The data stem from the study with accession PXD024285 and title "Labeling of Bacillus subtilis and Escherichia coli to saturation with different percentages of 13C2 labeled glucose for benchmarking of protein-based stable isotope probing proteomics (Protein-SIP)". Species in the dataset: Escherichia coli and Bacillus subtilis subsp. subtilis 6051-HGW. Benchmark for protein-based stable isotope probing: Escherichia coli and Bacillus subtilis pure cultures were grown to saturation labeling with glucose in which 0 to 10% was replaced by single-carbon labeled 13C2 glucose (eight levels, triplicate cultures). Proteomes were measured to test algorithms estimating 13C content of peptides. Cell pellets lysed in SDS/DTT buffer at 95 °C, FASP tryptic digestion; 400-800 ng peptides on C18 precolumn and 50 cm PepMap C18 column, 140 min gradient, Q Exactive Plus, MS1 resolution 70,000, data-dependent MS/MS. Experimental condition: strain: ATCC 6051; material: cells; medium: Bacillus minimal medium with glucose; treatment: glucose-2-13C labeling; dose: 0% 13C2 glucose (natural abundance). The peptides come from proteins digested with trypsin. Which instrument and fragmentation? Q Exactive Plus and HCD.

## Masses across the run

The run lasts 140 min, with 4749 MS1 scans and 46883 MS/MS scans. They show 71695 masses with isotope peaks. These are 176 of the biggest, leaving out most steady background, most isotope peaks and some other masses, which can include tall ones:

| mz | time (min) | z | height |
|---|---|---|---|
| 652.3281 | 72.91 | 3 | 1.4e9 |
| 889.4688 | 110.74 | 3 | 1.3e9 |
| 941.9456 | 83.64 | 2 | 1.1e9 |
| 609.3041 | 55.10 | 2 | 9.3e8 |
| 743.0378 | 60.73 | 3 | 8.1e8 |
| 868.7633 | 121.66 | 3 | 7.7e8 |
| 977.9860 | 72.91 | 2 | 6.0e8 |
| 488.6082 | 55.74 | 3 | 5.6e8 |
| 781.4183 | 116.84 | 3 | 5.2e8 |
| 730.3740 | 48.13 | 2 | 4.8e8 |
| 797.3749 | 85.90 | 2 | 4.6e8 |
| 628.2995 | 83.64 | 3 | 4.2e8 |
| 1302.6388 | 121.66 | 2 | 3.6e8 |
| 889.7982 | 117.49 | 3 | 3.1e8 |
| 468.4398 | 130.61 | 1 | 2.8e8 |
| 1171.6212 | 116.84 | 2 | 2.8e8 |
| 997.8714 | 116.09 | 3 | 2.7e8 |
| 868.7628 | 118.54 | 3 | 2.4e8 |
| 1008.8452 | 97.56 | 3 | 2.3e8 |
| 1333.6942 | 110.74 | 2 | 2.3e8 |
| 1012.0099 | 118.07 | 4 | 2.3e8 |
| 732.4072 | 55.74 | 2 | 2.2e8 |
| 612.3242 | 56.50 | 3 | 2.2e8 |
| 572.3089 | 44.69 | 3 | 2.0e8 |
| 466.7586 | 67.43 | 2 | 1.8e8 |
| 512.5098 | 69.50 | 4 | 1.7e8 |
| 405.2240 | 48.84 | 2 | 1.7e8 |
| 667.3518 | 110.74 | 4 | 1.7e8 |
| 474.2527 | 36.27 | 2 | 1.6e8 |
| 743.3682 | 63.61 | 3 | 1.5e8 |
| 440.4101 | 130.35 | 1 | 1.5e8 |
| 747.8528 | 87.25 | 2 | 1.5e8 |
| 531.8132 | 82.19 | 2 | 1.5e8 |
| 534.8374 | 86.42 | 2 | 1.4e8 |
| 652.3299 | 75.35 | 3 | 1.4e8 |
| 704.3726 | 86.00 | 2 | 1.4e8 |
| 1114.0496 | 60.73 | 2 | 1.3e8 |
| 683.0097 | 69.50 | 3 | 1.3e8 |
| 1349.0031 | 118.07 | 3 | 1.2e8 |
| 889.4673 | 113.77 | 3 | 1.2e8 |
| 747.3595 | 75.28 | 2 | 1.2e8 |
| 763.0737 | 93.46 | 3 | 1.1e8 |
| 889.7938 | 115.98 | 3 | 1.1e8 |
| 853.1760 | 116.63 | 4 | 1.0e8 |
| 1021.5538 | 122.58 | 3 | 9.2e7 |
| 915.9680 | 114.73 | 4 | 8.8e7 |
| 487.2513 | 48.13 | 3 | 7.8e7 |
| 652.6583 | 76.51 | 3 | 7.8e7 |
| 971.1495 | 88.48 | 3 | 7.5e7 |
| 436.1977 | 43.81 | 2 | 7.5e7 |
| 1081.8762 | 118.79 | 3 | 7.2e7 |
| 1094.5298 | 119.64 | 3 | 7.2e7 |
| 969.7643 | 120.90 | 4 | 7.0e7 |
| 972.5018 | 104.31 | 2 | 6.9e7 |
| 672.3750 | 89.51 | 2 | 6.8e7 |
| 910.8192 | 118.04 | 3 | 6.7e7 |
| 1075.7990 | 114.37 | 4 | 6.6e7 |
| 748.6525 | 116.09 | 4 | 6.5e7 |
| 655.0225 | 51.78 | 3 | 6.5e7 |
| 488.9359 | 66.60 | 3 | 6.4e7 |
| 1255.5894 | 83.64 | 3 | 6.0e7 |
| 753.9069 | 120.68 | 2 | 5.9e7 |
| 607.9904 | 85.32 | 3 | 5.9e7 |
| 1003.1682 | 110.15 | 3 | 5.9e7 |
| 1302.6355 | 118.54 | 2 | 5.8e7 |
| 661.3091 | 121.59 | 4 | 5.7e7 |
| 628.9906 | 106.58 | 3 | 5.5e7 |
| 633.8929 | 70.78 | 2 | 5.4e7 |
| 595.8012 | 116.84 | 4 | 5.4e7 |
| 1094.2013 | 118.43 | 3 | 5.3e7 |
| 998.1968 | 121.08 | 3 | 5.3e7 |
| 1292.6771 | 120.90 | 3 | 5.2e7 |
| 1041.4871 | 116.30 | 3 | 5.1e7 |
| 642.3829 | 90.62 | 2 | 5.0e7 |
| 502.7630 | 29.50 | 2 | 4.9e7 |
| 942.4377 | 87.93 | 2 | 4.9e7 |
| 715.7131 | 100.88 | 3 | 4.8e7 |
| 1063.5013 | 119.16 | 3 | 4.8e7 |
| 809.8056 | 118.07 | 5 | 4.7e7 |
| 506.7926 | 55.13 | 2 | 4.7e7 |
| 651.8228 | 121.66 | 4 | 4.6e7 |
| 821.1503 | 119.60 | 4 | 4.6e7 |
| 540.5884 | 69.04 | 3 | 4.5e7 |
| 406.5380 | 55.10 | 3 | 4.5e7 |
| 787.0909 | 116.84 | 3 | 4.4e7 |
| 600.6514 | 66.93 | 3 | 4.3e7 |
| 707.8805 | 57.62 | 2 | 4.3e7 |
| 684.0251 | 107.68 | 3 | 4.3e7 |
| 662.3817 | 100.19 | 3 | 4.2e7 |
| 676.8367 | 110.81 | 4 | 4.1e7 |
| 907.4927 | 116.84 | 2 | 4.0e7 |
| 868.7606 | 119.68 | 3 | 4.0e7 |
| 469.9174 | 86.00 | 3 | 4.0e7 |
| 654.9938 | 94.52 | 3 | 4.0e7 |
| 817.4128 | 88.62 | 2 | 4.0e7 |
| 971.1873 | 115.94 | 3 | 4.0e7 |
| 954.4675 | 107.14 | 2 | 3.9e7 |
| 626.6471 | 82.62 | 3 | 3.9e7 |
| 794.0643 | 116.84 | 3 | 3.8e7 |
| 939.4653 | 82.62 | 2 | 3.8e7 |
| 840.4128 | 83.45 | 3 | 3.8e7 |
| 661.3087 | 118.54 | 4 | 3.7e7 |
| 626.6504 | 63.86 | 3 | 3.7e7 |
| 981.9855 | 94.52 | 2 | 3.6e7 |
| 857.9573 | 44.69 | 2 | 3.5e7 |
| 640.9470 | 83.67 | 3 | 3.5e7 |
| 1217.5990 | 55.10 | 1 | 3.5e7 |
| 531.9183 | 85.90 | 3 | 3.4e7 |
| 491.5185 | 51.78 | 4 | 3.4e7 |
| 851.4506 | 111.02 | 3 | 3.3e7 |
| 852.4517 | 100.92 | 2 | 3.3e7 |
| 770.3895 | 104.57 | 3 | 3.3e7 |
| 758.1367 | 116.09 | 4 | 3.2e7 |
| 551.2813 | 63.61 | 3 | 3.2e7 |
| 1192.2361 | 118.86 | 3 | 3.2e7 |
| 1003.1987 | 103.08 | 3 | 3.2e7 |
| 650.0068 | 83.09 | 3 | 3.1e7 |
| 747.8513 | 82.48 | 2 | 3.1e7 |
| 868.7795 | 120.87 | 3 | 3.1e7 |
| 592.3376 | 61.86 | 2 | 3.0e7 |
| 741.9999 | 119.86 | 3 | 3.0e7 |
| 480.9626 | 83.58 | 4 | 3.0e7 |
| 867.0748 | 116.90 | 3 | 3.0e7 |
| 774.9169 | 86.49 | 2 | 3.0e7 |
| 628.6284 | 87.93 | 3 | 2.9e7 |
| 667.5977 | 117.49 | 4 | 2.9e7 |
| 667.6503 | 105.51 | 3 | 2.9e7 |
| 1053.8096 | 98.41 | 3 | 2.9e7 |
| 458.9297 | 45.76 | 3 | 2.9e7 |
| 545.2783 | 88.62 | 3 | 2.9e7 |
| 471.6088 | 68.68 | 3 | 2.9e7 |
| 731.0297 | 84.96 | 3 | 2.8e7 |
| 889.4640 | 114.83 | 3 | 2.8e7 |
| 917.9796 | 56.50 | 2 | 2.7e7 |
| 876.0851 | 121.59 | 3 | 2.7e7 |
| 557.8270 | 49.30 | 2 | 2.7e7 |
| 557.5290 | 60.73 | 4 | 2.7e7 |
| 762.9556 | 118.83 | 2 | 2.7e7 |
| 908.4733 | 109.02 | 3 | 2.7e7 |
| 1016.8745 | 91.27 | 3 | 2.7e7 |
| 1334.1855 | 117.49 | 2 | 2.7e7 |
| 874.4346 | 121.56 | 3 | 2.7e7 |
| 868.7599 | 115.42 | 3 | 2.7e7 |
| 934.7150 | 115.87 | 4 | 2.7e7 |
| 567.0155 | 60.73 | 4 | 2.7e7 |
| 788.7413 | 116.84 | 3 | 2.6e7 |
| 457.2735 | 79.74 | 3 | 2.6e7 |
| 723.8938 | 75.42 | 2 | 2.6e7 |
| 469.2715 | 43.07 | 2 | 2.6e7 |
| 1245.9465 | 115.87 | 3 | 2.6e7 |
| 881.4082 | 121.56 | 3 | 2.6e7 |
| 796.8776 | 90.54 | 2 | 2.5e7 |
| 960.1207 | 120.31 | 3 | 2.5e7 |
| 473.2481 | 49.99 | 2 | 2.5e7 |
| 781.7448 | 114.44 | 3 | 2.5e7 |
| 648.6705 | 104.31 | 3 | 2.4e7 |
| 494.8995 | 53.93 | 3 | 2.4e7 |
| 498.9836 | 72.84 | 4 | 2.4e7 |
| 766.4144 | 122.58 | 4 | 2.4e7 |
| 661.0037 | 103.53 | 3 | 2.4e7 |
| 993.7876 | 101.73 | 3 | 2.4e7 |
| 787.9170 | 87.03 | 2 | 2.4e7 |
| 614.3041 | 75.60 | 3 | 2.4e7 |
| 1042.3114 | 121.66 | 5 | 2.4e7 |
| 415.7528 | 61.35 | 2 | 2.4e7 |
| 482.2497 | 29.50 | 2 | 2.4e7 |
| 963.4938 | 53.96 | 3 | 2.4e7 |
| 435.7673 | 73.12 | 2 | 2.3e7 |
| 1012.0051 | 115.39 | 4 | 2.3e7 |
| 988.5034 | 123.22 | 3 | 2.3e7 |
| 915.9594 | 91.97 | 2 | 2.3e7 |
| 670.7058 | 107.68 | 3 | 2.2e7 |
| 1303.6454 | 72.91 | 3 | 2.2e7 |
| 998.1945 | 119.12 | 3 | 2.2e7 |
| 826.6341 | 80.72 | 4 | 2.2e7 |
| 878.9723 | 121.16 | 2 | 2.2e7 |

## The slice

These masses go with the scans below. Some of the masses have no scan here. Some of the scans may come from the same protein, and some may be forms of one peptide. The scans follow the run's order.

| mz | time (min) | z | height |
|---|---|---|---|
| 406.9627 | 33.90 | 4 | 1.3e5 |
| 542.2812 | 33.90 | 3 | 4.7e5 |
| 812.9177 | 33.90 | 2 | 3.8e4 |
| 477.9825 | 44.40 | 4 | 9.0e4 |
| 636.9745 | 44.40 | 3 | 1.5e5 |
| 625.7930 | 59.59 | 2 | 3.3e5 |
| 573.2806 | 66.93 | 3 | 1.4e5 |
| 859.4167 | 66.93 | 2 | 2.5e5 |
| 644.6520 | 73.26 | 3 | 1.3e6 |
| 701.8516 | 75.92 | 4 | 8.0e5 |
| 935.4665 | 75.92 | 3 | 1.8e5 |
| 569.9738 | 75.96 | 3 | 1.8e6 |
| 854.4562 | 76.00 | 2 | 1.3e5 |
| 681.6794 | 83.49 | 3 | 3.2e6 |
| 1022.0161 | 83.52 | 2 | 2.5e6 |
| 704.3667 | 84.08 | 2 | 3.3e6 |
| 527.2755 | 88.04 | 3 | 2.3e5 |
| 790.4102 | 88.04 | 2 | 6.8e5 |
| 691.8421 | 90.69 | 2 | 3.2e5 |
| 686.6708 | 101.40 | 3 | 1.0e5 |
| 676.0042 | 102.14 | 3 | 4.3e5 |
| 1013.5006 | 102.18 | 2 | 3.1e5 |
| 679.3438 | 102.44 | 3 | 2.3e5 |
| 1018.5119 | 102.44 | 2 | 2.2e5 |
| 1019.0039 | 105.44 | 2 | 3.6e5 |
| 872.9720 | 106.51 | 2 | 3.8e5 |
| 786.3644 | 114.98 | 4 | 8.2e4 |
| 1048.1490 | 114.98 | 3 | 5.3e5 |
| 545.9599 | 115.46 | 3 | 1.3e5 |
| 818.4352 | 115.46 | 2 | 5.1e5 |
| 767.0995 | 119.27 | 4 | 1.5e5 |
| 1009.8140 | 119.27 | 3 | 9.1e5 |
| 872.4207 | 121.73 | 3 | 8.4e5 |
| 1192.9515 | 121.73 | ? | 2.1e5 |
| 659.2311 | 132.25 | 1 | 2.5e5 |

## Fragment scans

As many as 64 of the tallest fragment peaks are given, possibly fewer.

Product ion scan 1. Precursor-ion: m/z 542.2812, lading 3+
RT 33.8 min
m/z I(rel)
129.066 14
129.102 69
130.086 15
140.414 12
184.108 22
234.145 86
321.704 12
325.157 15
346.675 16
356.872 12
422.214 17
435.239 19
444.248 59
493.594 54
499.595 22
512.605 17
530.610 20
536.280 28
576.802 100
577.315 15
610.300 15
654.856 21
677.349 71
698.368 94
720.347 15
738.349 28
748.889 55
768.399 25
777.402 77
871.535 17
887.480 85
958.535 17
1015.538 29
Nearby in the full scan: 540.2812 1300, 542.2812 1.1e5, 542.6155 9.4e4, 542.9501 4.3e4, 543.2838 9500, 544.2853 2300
Hits:
1) AGTSGVHGAPLGKEESK (very strong)
Fragment matches: y2 234.145, y6 677.349, y8 887.480, y8²⁺ 444.248, y9 958.535, y10 1015.538, y11²⁺ 576.802, y13²⁺ 654.856, y14²⁺ 698.368, y15²⁺ 748.889, y15³⁺ 499.595, y16²⁺ 777.402, b2 129.066, b7 610.300, b9 738.349, y1-H2O 129.102, y1-NH3 130.086, y8-H2O²⁺ 435.239, y16-H2O²⁺ 768.399, b8-H2O²⁺ 325.157, b9-H2O 720.347, prec-H2O³⁺ 536.280

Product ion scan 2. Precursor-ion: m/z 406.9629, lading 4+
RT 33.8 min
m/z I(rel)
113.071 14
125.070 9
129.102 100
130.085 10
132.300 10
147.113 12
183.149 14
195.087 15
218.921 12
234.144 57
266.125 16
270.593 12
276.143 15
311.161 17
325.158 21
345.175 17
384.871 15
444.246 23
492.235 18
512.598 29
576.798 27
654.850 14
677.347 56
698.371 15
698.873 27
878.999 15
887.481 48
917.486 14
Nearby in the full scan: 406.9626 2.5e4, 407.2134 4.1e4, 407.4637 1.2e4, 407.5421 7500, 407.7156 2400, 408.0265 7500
The same neutral mass as scan 1, at another charge and at about the same time. Recurring here: scan 1's y2, y6, y8, y8²⁺, y11²⁺, y13²⁺ and y14²⁺.
Hits:
1) AGTSGVHGAPLGKEESK (very strong)
Fragment matches: y1 147.113, y2 234.144, y4 492.235, y6 677.347, y8 887.481, y8²⁺ 444.246, y11²⁺ 576.798, y11³⁺ 384.871, y13²⁺ 654.850, y14²⁺ 698.371, y1-H2O 129.102, y1-NH3 130.085, y3-H2O 345.175, b8-H2O²⁺ 325.158, internal HG 195.087, internal HGA 266.125

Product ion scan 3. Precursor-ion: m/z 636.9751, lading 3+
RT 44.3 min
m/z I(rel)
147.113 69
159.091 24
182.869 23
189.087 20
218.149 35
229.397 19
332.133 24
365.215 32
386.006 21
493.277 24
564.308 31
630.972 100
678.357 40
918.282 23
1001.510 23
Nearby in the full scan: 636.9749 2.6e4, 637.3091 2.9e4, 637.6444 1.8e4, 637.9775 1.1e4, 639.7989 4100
Hits:
1) ESGEKKEQEWNAQFAK (strong)
Fragment matches: y1 147.113, y2 218.149, y3 365.215, y4 493.277, y5 564.308, y6 678.357, a2 189.087, prec-H2O³⁺ 630.972, imm. W 159.091

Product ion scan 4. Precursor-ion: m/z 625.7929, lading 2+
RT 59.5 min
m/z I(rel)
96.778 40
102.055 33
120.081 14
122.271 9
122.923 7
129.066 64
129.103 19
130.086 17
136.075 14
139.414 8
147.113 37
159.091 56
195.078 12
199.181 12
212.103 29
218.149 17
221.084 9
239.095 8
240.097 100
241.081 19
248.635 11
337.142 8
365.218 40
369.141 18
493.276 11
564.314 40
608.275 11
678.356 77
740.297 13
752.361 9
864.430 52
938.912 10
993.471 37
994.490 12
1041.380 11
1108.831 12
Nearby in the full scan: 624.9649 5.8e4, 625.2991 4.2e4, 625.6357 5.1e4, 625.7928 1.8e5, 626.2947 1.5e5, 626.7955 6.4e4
Relative to scan 3, the neutral mass is about 658.33 Da lighter. The peaks in common include that scan's y1, y2, y3, y4, y5 and y6.
Hits:
1) EQEWNAQFAK (very strong)
Fragment matches: y1 147.113, y2 218.149, y3 365.218, y4 493.276, y5 564.314, y6 678.356, y7 864.430, y8 993.471, y1-H2O 129.103, y1-NH3 130.086, b2-H2O 240.097, b2-NH3 241.081, b3-H2O 369.141, b6-H2O 740.297, a1 102.055, imm. F 120.081, imm. W 159.091

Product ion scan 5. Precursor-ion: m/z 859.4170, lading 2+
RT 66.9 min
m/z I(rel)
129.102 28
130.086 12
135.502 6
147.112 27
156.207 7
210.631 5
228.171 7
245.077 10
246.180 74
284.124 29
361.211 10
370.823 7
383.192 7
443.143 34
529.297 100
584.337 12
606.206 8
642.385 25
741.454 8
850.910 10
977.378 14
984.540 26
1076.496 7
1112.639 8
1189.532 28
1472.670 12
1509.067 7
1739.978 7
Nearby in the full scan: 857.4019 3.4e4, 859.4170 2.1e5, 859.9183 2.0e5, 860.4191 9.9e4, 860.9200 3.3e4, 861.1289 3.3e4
Hits:
1) [-17.0265]-QSDEYKNEVLPADVK (very strong)
Fragment matches: y1 147.112, y2 246.180, y3 361.211, y5 529.297, y6 642.385, y7 741.454, y9 984.540, y10 1112.639, b4 443.143, b5 606.206, b8 977.378, b10 1189.532, b13 1472.670, y1-H2O 129.102, y1-NH3 130.086, y2-H2O 228.171, prec-NH3²⁺ 850.910, internal DE 245.077, internal PAD 284.124, internal PADV 383.192

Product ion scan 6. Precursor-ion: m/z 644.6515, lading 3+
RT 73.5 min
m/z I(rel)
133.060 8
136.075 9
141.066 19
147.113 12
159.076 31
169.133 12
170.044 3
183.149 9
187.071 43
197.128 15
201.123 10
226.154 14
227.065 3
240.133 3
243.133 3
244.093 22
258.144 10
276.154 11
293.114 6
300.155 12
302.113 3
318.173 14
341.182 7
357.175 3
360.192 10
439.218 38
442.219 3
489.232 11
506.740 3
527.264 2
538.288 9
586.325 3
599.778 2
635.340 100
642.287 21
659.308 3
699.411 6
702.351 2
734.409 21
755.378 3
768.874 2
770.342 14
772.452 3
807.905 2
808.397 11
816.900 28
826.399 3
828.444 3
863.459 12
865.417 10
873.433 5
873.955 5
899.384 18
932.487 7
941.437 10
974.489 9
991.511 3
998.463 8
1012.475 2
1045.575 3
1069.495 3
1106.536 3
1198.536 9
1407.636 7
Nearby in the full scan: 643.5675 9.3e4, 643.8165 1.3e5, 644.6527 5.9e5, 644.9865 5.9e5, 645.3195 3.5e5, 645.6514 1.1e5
Hits:
1) GELPKDWDQEVPVYEK (very strong)
Fragment matches: y1 147.113, y2 276.154, y3 439.218, y4 538.288, y5 635.340, y5²⁺ 318.173, y6 734.409, y7 863.459, y8 991.511, y9 1106.536, y11 1407.636, y13²⁺ 816.900, y14²⁺ 873.433, b2 187.071, b3 300.155, b8 941.437, b9 1069.495, b10 1198.536, b10²⁺ 599.778, y2-H2O 258.144, y8-NH3 974.489, b7-H2O 808.397, a2 159.076, internal VP-CO 169.133, internal VP 197.128, internal PK 226.154, internal EL 243.133, internal DQ 244.093, internal YE 293.114, internal DW 302.113, internal PKD 341.182, internal QEV 357.175, internal PVY 360.192, internal PVYE 489.232, internal PKDW 527.264, internal PKDWD 642.287, internal PKDWDQ 770.342, imm. Y 136.075

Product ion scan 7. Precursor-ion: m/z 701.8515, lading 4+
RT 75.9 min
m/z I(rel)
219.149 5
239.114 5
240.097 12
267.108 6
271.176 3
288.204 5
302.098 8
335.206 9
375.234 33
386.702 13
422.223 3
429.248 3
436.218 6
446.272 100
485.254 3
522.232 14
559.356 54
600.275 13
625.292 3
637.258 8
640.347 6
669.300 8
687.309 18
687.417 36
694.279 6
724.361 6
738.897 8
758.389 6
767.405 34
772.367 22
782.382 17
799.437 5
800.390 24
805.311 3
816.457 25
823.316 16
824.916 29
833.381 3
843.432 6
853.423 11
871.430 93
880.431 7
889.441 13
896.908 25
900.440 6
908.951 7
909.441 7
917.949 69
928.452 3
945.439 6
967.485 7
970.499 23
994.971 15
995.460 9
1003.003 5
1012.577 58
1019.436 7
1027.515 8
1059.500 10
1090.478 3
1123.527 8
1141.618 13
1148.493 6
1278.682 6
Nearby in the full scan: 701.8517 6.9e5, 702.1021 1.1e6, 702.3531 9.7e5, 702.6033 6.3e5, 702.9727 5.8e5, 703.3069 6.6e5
Hits:
1) VFTHDSIAVGEDGPTHEPVEQLASLR (very strong)
Fragment matches: y2 288.204, y3 375.234, y4 446.272, y5 559.356, y6 687.417, y7 816.457, y9 1012.577, y10 1141.618, y11 1278.682, y13²⁺ 738.897, y14²⁺ 767.405, y15²⁺ 824.916, y16²⁺ 889.441, y17²⁺ 917.949, y18²⁺ 967.485, y19²⁺ 1003.003, y24³⁺ 853.423, b4 485.254, b5 600.275, b6 687.309, b7 800.390, b8 871.430, b8²⁺ 436.218, b9 970.499, b10 1027.515, b17²⁺ 896.908, b18²⁺ 945.439, b19²⁺ 994.971, b20²⁺ 1059.500, b21²⁺ 1123.527, y2-NH3 271.176, y4-NH3 429.248, y6-H2O²⁺ 335.206, y7-NH3 799.437, y16-H2O²⁺ 880.431, y17-H2O²⁺ 908.951, y17-NH3²⁺ 909.441, b6-H2O 669.300, b7-H2O 782.382, a2 219.149, a8 843.432, internal TH 239.114, internal HE 267.108, internal GED 302.098

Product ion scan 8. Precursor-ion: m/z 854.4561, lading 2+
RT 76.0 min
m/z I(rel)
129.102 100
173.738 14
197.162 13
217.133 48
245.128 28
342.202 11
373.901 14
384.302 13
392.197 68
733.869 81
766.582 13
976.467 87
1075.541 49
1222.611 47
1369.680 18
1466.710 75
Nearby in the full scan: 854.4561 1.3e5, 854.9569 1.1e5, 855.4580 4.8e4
Hits:
1) KIPFFVGGSADLAGSNK (strong)
Fragment matches: y11 976.467, y12 1075.541, y13 1222.611, y14 1369.680, y15²⁺ 733.869, y1-H2O 129.102, internal PF-CO 217.133, internal PF 245.128, internal PFF 392.197

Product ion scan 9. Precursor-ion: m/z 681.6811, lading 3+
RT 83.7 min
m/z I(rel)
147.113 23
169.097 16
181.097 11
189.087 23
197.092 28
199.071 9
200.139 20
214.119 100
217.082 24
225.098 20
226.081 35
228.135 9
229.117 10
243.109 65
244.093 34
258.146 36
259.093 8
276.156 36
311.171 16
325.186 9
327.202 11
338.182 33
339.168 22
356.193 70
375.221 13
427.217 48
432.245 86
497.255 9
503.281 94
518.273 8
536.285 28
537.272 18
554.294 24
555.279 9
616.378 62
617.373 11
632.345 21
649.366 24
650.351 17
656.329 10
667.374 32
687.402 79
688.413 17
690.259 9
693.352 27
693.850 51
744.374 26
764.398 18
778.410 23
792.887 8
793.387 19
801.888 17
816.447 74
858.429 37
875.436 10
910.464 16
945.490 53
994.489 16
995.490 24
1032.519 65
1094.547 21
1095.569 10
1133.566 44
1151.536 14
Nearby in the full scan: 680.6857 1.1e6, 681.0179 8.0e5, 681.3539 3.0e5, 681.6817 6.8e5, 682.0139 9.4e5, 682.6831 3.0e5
Hits:
1) QNLPTIDQTSEEALAGVEK (very strong)
Fragment matches: y1 147.113, y2 276.156, y3 375.221, y4 432.245, y5 503.281, y7 687.402, y8 816.447, y9 945.490, y10 1032.519, y11 1133.566, b2 243.109, b3 356.193, b5 554.294, b6 667.374, b8 910.464, y2-H2O 258.146, b2-H2O 225.098, b2-NH3 226.081, b3-H2O 338.182, b3-NH3 339.168, b5-H2O 536.285, b5-NH3 537.272, b6-H2O 649.366, b6-NH3 650.351, b7-H2O 764.398, b9-NH3 994.489, internal TS 189.087, internal SE-H2O 199.071, internal NL-CO 200.139, internal SE 217.082, internal NL 228.135, internal ID 229.117, internal DQ 244.093, internal EE 259.093, internal NLP 325.186, internal PTID 427.217, internal PTIDQ 555.279, internal PTIDQT 656.329

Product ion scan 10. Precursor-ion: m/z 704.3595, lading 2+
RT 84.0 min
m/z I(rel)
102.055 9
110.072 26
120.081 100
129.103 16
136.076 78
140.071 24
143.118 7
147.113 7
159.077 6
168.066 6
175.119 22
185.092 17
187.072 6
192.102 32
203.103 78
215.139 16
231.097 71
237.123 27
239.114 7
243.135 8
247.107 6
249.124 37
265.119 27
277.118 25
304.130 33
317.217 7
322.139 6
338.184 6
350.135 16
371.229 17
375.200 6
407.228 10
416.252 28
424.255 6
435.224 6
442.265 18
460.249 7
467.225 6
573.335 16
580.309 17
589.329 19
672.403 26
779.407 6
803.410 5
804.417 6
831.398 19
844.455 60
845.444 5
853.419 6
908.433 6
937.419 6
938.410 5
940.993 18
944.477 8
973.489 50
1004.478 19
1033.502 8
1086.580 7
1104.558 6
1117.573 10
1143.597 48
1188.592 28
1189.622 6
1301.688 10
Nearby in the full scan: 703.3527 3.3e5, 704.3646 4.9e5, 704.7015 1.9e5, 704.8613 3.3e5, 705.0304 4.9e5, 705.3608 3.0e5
Hits:
1) YTGLEGDVLGIDR (very strong)
Fragment matches: y1 175.119, y4 460.249, y5 573.335, y6 672.403, y8 844.455, y9 973.489, y10 1086.580, y11 1143.597, b2 265.119, b3 322.139, b4 435.224, b2-H2O 247.107, b3-H2O 304.130, a2 237.123, a4 407.228, imm. E 102.055, imm. Y 136.076

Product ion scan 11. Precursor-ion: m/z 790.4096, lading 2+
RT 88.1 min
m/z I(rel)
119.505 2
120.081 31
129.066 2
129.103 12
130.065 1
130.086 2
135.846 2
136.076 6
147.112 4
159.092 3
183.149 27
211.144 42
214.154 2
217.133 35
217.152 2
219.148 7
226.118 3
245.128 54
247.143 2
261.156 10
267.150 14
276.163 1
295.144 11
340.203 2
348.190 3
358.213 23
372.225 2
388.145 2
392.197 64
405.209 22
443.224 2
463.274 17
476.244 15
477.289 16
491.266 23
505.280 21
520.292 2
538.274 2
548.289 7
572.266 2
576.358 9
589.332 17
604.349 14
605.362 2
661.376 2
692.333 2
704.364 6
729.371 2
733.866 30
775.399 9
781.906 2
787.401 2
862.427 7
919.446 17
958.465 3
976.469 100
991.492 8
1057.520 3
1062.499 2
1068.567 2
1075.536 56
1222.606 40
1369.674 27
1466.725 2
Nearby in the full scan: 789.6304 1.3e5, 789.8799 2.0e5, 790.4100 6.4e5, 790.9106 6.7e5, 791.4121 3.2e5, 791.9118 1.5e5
Compared with scan 8, this peptide measures about 128.09 Da lighter. Shared peaks include that scan's y11, y12, y13, y14 and y15²⁺.
Hits:
1) IPFFVGGSADLAGSNK (very strong)
Fragment matches: y1 147.112, y2 261.156, y3 348.190, y4 405.209, y5 476.244, y6 589.332, y7 704.364, y8 775.399, y9 862.427, y10 919.446, y11 976.469, y12 1075.536, y12²⁺ 538.274, y13 1222.606, y14 1369.674, y15 1466.725, y15²⁺ 733.866, b2 211.144, b3 358.213, b4 505.280, b5 604.349, b6 661.376, b10 991.492, y1-H2O 129.103, y1-NH3 130.086, y11-H2O 958.465, y12-H2O 1057.520, b3-H2O 340.203, a2 183.149, a4 477.289, a5 576.358, prec-NH3²⁺ 781.906, internal AG 129.066, internal PF-CO 217.133, internal FV-CO 219.148, internal PF 245.128, internal FV 247.143, internal FF-CO 267.150, internal FF 295.144, internal PFF 392.197, internal PFFV 491.266, internal PFFVG 548.289, imm. F 120.081

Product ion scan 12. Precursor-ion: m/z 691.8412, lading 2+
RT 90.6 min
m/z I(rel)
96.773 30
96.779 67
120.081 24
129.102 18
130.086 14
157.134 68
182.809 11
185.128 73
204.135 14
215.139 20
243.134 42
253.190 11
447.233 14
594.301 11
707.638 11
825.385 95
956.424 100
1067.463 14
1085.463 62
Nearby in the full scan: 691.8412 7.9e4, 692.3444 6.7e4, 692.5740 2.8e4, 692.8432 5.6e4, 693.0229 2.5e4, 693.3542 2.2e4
Hits:
1) LAIEMGSSFGWGK (very strong)
Fragment matches: y2 204.135, y4 447.233, y5 594.301, y8 825.385, y9 956.424, y10 1085.463, b2 185.128, y1-H2O 129.102, y1-NH3 130.086, y10-H2O 1067.463, a2 157.134, internal IE-CO 215.139, internal IE 243.134, imm. F 120.081

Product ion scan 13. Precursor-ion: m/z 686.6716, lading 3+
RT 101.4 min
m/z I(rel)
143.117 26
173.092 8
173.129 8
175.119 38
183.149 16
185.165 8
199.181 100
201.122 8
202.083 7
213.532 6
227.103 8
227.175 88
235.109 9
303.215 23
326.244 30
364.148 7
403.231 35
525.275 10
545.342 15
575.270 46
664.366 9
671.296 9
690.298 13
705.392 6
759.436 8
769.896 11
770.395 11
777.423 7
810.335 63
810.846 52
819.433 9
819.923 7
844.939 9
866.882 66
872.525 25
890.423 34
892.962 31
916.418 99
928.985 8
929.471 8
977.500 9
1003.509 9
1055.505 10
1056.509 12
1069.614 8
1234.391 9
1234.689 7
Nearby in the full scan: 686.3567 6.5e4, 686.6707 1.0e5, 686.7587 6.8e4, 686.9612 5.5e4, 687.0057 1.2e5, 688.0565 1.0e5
Hits:
1) LIVLYDSNDISLDGDLDR and a sodium ion in place of a proton (+21.982 Da), position not fixed by the fragments (strong)
Fragment matches: y1 175.119, y3 403.231, y5 575.270, y6 690.298, y8 890.423, y9 1003.509, y12²⁺ 671.296, y14²⁺ 810.335, y15²⁺ 866.882, y16²⁺ 916.418, b2 227.175, b3 326.244, b9 1055.505, a2 199.181, internal IS-CO 173.129, internal IS 201.122, internal SN 202.083, b9 isotope 1056.509

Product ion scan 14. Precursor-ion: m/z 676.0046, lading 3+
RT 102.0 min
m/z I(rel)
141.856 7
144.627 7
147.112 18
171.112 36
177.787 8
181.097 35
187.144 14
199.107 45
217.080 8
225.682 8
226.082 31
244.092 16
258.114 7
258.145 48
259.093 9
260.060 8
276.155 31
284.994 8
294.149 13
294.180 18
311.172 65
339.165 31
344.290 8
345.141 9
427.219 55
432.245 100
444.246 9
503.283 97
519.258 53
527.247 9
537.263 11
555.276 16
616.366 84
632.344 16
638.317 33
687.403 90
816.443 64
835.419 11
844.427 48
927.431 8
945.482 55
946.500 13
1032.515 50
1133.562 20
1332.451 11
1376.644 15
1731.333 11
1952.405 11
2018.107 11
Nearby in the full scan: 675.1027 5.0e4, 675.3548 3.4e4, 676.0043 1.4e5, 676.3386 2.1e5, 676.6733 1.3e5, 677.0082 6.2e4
Relative to scan 9, this peptide measures about 17.03 Da lighter. Shared peaks include that scan's y2, y4, y5, y7, y8, y9, y10 and y11. Shifted by that mass: scan 9's b2 to 226.082, b3 to 339.165, b5 to 537.263.
Hits:
1) [-17.0265]-QNLPTIDQTSEEALAGVEK (very strong)
Fragment matches: y1 147.112, y2 276.155, y4 432.245, y5 503.283, y6 616.366, y7 687.403, y8 816.443, y9 945.482, y10 1032.515, y11 1133.562, y13 1376.644, y16²⁺ 844.427, b2 226.082, b3 339.165, b5 537.263, y2-H2O 258.145, y16-H2O²⁺ 835.419, b5-H2O 519.258, b6-H2O 632.344, a3 311.172, internal PT-CO 171.112, internal PT-H2O 181.097, internal PT 199.107, internal SE 217.080, internal DQ 244.092, internal EE 259.093, internal DQT 345.141, internal PTID 427.219, internal PTIDQ 555.276

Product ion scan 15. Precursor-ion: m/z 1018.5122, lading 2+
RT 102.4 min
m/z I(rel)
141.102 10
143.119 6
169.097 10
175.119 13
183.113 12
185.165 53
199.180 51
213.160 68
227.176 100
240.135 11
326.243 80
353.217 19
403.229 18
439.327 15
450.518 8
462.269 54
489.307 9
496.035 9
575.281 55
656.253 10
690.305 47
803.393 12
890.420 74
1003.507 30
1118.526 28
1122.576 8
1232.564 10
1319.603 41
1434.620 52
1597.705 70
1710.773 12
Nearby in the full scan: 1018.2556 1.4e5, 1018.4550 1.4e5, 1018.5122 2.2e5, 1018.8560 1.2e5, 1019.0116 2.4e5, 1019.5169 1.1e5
Relative to scan 13, this peptide measures about 21.98 Da lighter. The peaks in common include scan 13's b2, b3, y1, y3, y5, y6, y8 and y9.
Hits:
1) LIVLYDSNDISLDGDLDR (very strong)
Fragment matches: y1 175.119, y3 403.229, y5 575.281, y6 690.305, y7 803.393, y8 890.420, y9 1003.507, y10 1118.526, y11 1232.564, y12 1319.603, y13 1434.620, y14 1597.705, y15 1710.773, b2 227.176, b3 326.243, b4 439.327, a2 199.180, internal IV-CO 185.165, internal IV 213.160, internal IVLY 489.307

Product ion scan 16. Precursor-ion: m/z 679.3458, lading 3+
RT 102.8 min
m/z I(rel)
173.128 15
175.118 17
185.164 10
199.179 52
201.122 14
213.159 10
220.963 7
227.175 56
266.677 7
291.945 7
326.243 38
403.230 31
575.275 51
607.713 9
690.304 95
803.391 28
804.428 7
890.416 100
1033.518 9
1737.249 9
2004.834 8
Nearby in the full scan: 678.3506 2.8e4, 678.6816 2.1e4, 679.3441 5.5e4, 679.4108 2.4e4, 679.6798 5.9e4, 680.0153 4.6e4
Same neutral mass as scan 15, in a different charge state and at about the same time. Shared peaks include that scan's b2, b3, y1, y3, y5, y6, y7 and y8.
Hits:
1) LIVLYDSNDISLDGDLDR (very strong)
Fragment matches: y1 175.118, y3 403.230, y5 575.275, y6 690.304, y7 803.391, y8 890.416, b2 227.175, b3 326.243, b9 1033.518, a2 199.179, internal IS-CO 173.128, internal IV-CO 185.164, internal IS 201.122, internal IV 213.159

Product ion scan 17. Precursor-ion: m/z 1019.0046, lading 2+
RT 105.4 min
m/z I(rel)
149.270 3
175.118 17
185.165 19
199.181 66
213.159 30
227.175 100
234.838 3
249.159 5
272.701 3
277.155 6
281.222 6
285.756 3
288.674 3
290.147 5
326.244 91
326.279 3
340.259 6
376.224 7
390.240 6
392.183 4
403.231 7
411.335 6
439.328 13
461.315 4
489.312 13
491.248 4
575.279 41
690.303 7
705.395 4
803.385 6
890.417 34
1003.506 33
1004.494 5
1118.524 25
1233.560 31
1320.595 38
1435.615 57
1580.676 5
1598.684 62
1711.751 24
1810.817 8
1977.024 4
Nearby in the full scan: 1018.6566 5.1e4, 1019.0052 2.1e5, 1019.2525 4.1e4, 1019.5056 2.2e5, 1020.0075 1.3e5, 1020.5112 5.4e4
Relative to scan 16, this peptide measures about 0.98 Da heavier. Shared peaks include that scan's b2, b3, y1, y3, y5, y6, y7 and y8.
Hits:
1) LIVLYDSN[+0.9840]DISLDGDLDR (very strong)
Fragment matches: y1 175.118, y2 290.147, y3 403.231, y5 575.279, y6 690.303, y7 803.385, y8 890.417, y9 1003.506, y10 1118.524, y11 1233.560, y12 1320.595, y13 1435.615, y14 1598.684, y15 1711.751, y16 1810.817, b2 227.175, b3 326.244, b4 439.328, y14-H2O 1580.676, a2 199.181, a4 411.335, internal IV-CO 185.165, internal IV 213.159, internal LY-CO 249.159, internal LY 277.155, internal VLY 376.224, internal LYD 392.183, internal VLYD 491.248

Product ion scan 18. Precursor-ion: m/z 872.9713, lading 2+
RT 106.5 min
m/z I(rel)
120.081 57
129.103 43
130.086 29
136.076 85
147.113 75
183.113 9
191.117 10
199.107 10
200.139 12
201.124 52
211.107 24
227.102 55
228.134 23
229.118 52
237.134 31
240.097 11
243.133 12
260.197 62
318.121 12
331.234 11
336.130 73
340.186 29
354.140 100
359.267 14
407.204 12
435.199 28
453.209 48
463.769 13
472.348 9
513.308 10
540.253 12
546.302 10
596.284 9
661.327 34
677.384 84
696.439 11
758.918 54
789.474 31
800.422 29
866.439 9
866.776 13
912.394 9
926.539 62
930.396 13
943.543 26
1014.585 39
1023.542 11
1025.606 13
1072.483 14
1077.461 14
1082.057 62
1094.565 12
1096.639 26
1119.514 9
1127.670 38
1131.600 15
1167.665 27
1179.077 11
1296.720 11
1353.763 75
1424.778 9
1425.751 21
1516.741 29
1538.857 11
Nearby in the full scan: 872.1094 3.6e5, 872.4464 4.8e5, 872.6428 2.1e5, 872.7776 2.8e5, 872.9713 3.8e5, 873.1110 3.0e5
Hits:
1) EVYPELAEQLELAIK (very strong)
Fragment matches: y1 147.113, y2 260.197, y3 331.234, y8 943.543, y9 1014.585, y10 1127.670, y12 1353.763, y12²⁺ 677.384, y13²⁺ 758.918, b2 229.118, y1-H2O 129.103, y1-NH3 130.086, y8-NH3²⁺ 463.769, b2-H2O 211.107, a2 201.124, internal PEL 340.186, imm. Y 136.076
Apparently also in the isolation window: ESHVSFDQFLEQAAVHSTELVLK (3+), giving b3 354.140, y3 359.267, b4 453.209, y4 472.348, y7 789.474, b8 930.396, y9 1025.606, b9 1077.461, y10 1096.639, y13 1424.778

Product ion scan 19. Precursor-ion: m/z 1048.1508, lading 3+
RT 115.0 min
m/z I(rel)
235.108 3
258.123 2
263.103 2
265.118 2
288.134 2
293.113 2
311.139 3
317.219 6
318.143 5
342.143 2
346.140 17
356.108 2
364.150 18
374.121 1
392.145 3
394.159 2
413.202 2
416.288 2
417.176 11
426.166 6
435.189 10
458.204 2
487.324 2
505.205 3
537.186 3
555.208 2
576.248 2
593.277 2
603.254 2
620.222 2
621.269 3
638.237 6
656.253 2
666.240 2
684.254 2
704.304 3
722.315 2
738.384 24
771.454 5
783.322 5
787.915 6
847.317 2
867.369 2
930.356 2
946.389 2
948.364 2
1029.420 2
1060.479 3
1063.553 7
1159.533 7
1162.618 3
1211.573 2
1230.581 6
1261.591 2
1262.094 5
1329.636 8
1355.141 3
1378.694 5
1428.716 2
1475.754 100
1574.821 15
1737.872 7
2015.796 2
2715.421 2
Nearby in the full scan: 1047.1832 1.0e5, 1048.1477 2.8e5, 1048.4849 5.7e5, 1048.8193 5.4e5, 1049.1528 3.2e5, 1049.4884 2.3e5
Hits:
1) EAYAWTYEEDFYVPSEVYEHFAVAVK (very strong)
Fragment matches: y3 317.219, y4 416.288, y5 487.324, y7 771.454, y9 1063.553, y10 1162.618, y12 1378.694, y13 1475.754, y13²⁺ 738.384, y14 1574.821, y14²⁺ 787.915, y15 1737.872, y21²⁺ 1261.591, b3 364.150, b4 435.189, b5 621.269, b6 722.315, b3-H2O 346.140, b4-H2O 417.176, b5-H2O 603.254, b6-H2O 704.304, b7-H2O 867.369, internal AY 235.108, internal AW 258.123, internal DF 263.103, internal TY 265.118, internal WT 288.134, internal YE 293.113, internal FY 311.139, internal EED-H2O 356.108, internal EED 374.121, internal EDF 392.145, internal TYE 394.159, internal VPSE 413.202, internal DFY 426.166, internal YEED 537.186, internal EDFY 555.208, y21²⁺ isotope 1262.094

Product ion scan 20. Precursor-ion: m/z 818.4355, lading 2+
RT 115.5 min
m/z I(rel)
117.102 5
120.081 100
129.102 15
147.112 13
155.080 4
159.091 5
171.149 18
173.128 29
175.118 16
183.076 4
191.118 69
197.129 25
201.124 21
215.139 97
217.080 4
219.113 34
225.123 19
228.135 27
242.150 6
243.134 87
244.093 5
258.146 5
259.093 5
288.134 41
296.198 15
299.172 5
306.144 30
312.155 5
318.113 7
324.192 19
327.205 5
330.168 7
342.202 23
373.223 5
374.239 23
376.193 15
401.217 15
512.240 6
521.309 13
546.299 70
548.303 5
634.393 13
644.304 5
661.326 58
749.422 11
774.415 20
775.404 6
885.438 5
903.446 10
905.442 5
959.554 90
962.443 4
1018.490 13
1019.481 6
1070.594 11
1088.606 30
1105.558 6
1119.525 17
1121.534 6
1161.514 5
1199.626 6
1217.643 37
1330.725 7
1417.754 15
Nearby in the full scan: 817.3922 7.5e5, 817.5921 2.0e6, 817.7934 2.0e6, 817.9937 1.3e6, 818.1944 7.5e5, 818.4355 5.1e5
Hits:
1) AFSLEEPIDLFNLK (very strong)
Fragment matches: y1 147.112, y3 374.239, y4 521.309, y5 634.393, y6 749.422, y8 959.554, y9 1088.606, y10 1217.643, y11 1330.725, y12 1417.754, b2 219.113, b3 306.144, y1-H2O 129.102, y9-H2O 1070.594, y10-H2O 1199.626, b3-H2O 288.134, b4-H2O 401.217, a2 191.118, internal SL-CO 173.128, internal SL 201.124, internal LE-CO 215.139, internal LE-H2O 225.123, internal NL 228.135, internal LE 243.134, internal EE 259.093, internal SLE-H2O 312.155, internal SLE 330.168, internal IDL 342.202, imm. F 120.081

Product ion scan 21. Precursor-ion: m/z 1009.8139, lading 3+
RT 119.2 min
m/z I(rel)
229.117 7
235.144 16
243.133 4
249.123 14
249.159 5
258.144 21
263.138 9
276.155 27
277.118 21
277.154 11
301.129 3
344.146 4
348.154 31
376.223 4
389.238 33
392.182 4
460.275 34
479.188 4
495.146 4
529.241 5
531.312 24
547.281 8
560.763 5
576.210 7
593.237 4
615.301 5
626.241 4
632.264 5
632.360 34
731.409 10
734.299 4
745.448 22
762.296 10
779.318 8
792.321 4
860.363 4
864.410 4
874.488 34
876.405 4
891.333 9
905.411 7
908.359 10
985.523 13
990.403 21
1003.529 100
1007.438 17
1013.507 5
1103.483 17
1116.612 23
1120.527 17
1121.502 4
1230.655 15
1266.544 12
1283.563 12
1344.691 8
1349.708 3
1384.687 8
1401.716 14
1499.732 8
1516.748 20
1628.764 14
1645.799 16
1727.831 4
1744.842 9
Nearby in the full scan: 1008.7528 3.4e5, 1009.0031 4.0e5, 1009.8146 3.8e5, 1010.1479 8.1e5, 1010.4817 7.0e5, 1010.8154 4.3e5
Hits:
1) FEAMNWEVLYVEDGNNIEELTAAIEK (very strong)
Fragment matches: y2 276.155, y3 389.238, y4 460.275, y5 531.312, y6 632.360, y7 745.448, y8 874.488, y9 1003.529, y10 1116.612, y11 1230.655, y12 1344.691, y13 1401.716, y14 1516.748, y15 1645.799, y16 1744.842, b2 277.118, b3 348.154, b5 593.237, b6 779.318, b7 908.359, b10 1283.563, y2-H2O 258.144, y9-H2O 985.523, y13-NH3 1384.687, y14-NH3 1499.732, y15-NH3 1628.764, y16-NH3 1727.831, b5-NH3 576.210, b6-NH3 762.296, b7-NH3 891.333, b8-NH3 990.403, b9-NH3 1103.483, b10-NH3 1266.544, a2 249.123, internal EV 229.117, internal YV-CO 235.144, internal IE 243.133, internal LY-CO 249.159, internal YV 263.138, internal LY 277.154, internal NW 301.129, internal VED 344.146, internal VLY 376.223, internal YVE 392.182, internal NWEV 529.241

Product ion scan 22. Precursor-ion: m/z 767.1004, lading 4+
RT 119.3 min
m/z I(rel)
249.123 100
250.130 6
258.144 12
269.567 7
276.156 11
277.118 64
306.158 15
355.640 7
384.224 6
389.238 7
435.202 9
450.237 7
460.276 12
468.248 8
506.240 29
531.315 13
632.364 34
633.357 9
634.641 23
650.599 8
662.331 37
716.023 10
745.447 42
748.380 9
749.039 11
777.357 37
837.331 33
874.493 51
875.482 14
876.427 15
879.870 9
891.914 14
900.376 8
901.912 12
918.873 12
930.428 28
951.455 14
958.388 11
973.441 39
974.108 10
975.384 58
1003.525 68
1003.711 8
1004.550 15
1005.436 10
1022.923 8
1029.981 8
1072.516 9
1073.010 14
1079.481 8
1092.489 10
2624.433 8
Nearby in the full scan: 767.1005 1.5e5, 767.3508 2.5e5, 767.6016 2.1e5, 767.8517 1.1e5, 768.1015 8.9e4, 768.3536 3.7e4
Hits:
1) FEAMNWEVLYVEDGNNIEELTAAIEK, carrying a calcium ion in place of two protons (+37.947 Da) at an undetermined site (weak)
Fragment matches: y2 276.156, y3 389.238, y4 460.276, y5 531.315, y6 632.364, y7 745.447, y8 874.493, y9 1003.525, y16²⁺ 891.914, y17²⁺ 973.441, y18²⁺ 1029.981, b2 277.118, y2-H2O 258.144, a2 249.123

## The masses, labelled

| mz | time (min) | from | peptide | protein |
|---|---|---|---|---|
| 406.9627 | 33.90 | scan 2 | AGTSGVHGAPLGKEESK | tkt |
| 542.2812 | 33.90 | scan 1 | AGTSGVHGAPLGKEESK | tkt |
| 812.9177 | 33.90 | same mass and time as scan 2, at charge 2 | AGTSGVHGAPLGKEESK | tkt |
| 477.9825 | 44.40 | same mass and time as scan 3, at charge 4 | ESGEKKEQEWNAQFAK | tkt |
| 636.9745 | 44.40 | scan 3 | ESGEKKEQEWNAQFAK | tkt |
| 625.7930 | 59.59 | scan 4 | EQEWNAQFAK | tkt |
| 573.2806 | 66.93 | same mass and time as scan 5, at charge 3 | [-17.0265]-QSDEYKNEVLPADVK | tkt |
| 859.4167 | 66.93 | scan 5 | [-17.0265]-QSDEYKNEVLPADVK | tkt |
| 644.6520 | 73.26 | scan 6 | GELPKDWDQEVPVYEK | tkt |
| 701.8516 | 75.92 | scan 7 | VFTHDSIAVGEDGPTHEPVEQLASLR | tkt |
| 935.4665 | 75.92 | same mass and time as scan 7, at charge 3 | VFTHDSIAVGEDGPTHEPVEQLASLR | tkt |
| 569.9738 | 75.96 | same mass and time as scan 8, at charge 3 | KIPFFVGGSADLAGSNK | tkt |
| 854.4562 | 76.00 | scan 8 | KIPFFVGGSADLAGSNK | tkt |
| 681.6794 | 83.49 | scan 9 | QNLPTIDQTSEEALAGVEK | tkt |
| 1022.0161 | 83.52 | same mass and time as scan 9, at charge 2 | QNLPTIDQTSEEALAGVEK | tkt |
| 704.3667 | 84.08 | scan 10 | YTGLEGDVLGIDR | tkt |
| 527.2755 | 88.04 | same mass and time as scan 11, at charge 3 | IPFFVGGSADLAGSNK | tkt |
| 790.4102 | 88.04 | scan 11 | IPFFVGGSADLAGSNK | tkt |
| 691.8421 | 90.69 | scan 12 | LAIEMGSSFGWGK | tkt |
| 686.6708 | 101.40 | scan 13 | LIVLYDSNDISLDGDLDR plus a sodium ion in place of a proton (+21.982 Da), site not determined | tkt |
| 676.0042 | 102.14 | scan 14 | [-17.0265]-QNLPTIDQTSEEALAGVEK | tkt |
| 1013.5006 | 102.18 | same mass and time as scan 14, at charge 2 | [-17.0265]-QNLPTIDQTSEEALAGVEK | tkt |
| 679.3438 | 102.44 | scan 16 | LIVLYDSNDISLDGDLDR | tkt |
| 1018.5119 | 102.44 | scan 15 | LIVLYDSNDISLDGDLDR | tkt |
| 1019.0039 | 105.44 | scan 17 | LIVLYDSN[+0.9840]DISLDGDLDR | tkt |
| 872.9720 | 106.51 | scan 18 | EVYPELAEQLELAIK | tkt |
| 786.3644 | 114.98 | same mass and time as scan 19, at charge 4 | EAYAWTYEEDFYVPSEVYEHFAVAVK | tkt |
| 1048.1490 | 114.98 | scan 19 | EAYAWTYEEDFYVPSEVYEHFAVAVK | tkt |
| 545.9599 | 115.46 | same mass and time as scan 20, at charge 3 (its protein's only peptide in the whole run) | AFSLEEPIDLFNLK | yddK (rests on one peptide) |
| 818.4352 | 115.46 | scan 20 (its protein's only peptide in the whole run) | AFSLEEPIDLFNLK | yddK (rests on one peptide) |
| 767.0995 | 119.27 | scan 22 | FEAMNWEVLYVEDGNNIEELTAAIEK + a calcium ion in place of two protons (+37.947 Da) (site open) (only a guess) | tkt, if the peptide is right |
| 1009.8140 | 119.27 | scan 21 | FEAMNWEVLYVEDGNNIEELTAAIEK | tkt |
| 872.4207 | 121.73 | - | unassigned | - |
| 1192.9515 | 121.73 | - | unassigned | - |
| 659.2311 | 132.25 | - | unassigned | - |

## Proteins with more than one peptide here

- Scans 1, 2, 3, 4, 5, 6, 7, 8, 9, 10, 11, 12, 13, 14, 15, 16, 17, 18, 19 and 21: 15 peptides of Transketolase (tkt, P45694). These scans cover residues 179-196, 206-231, 256-272, 276-317, 320-350, 370-386, 458-483, 521-539, 594-608 and 611-636 of its 667 residues. Scan 22 may belong here too.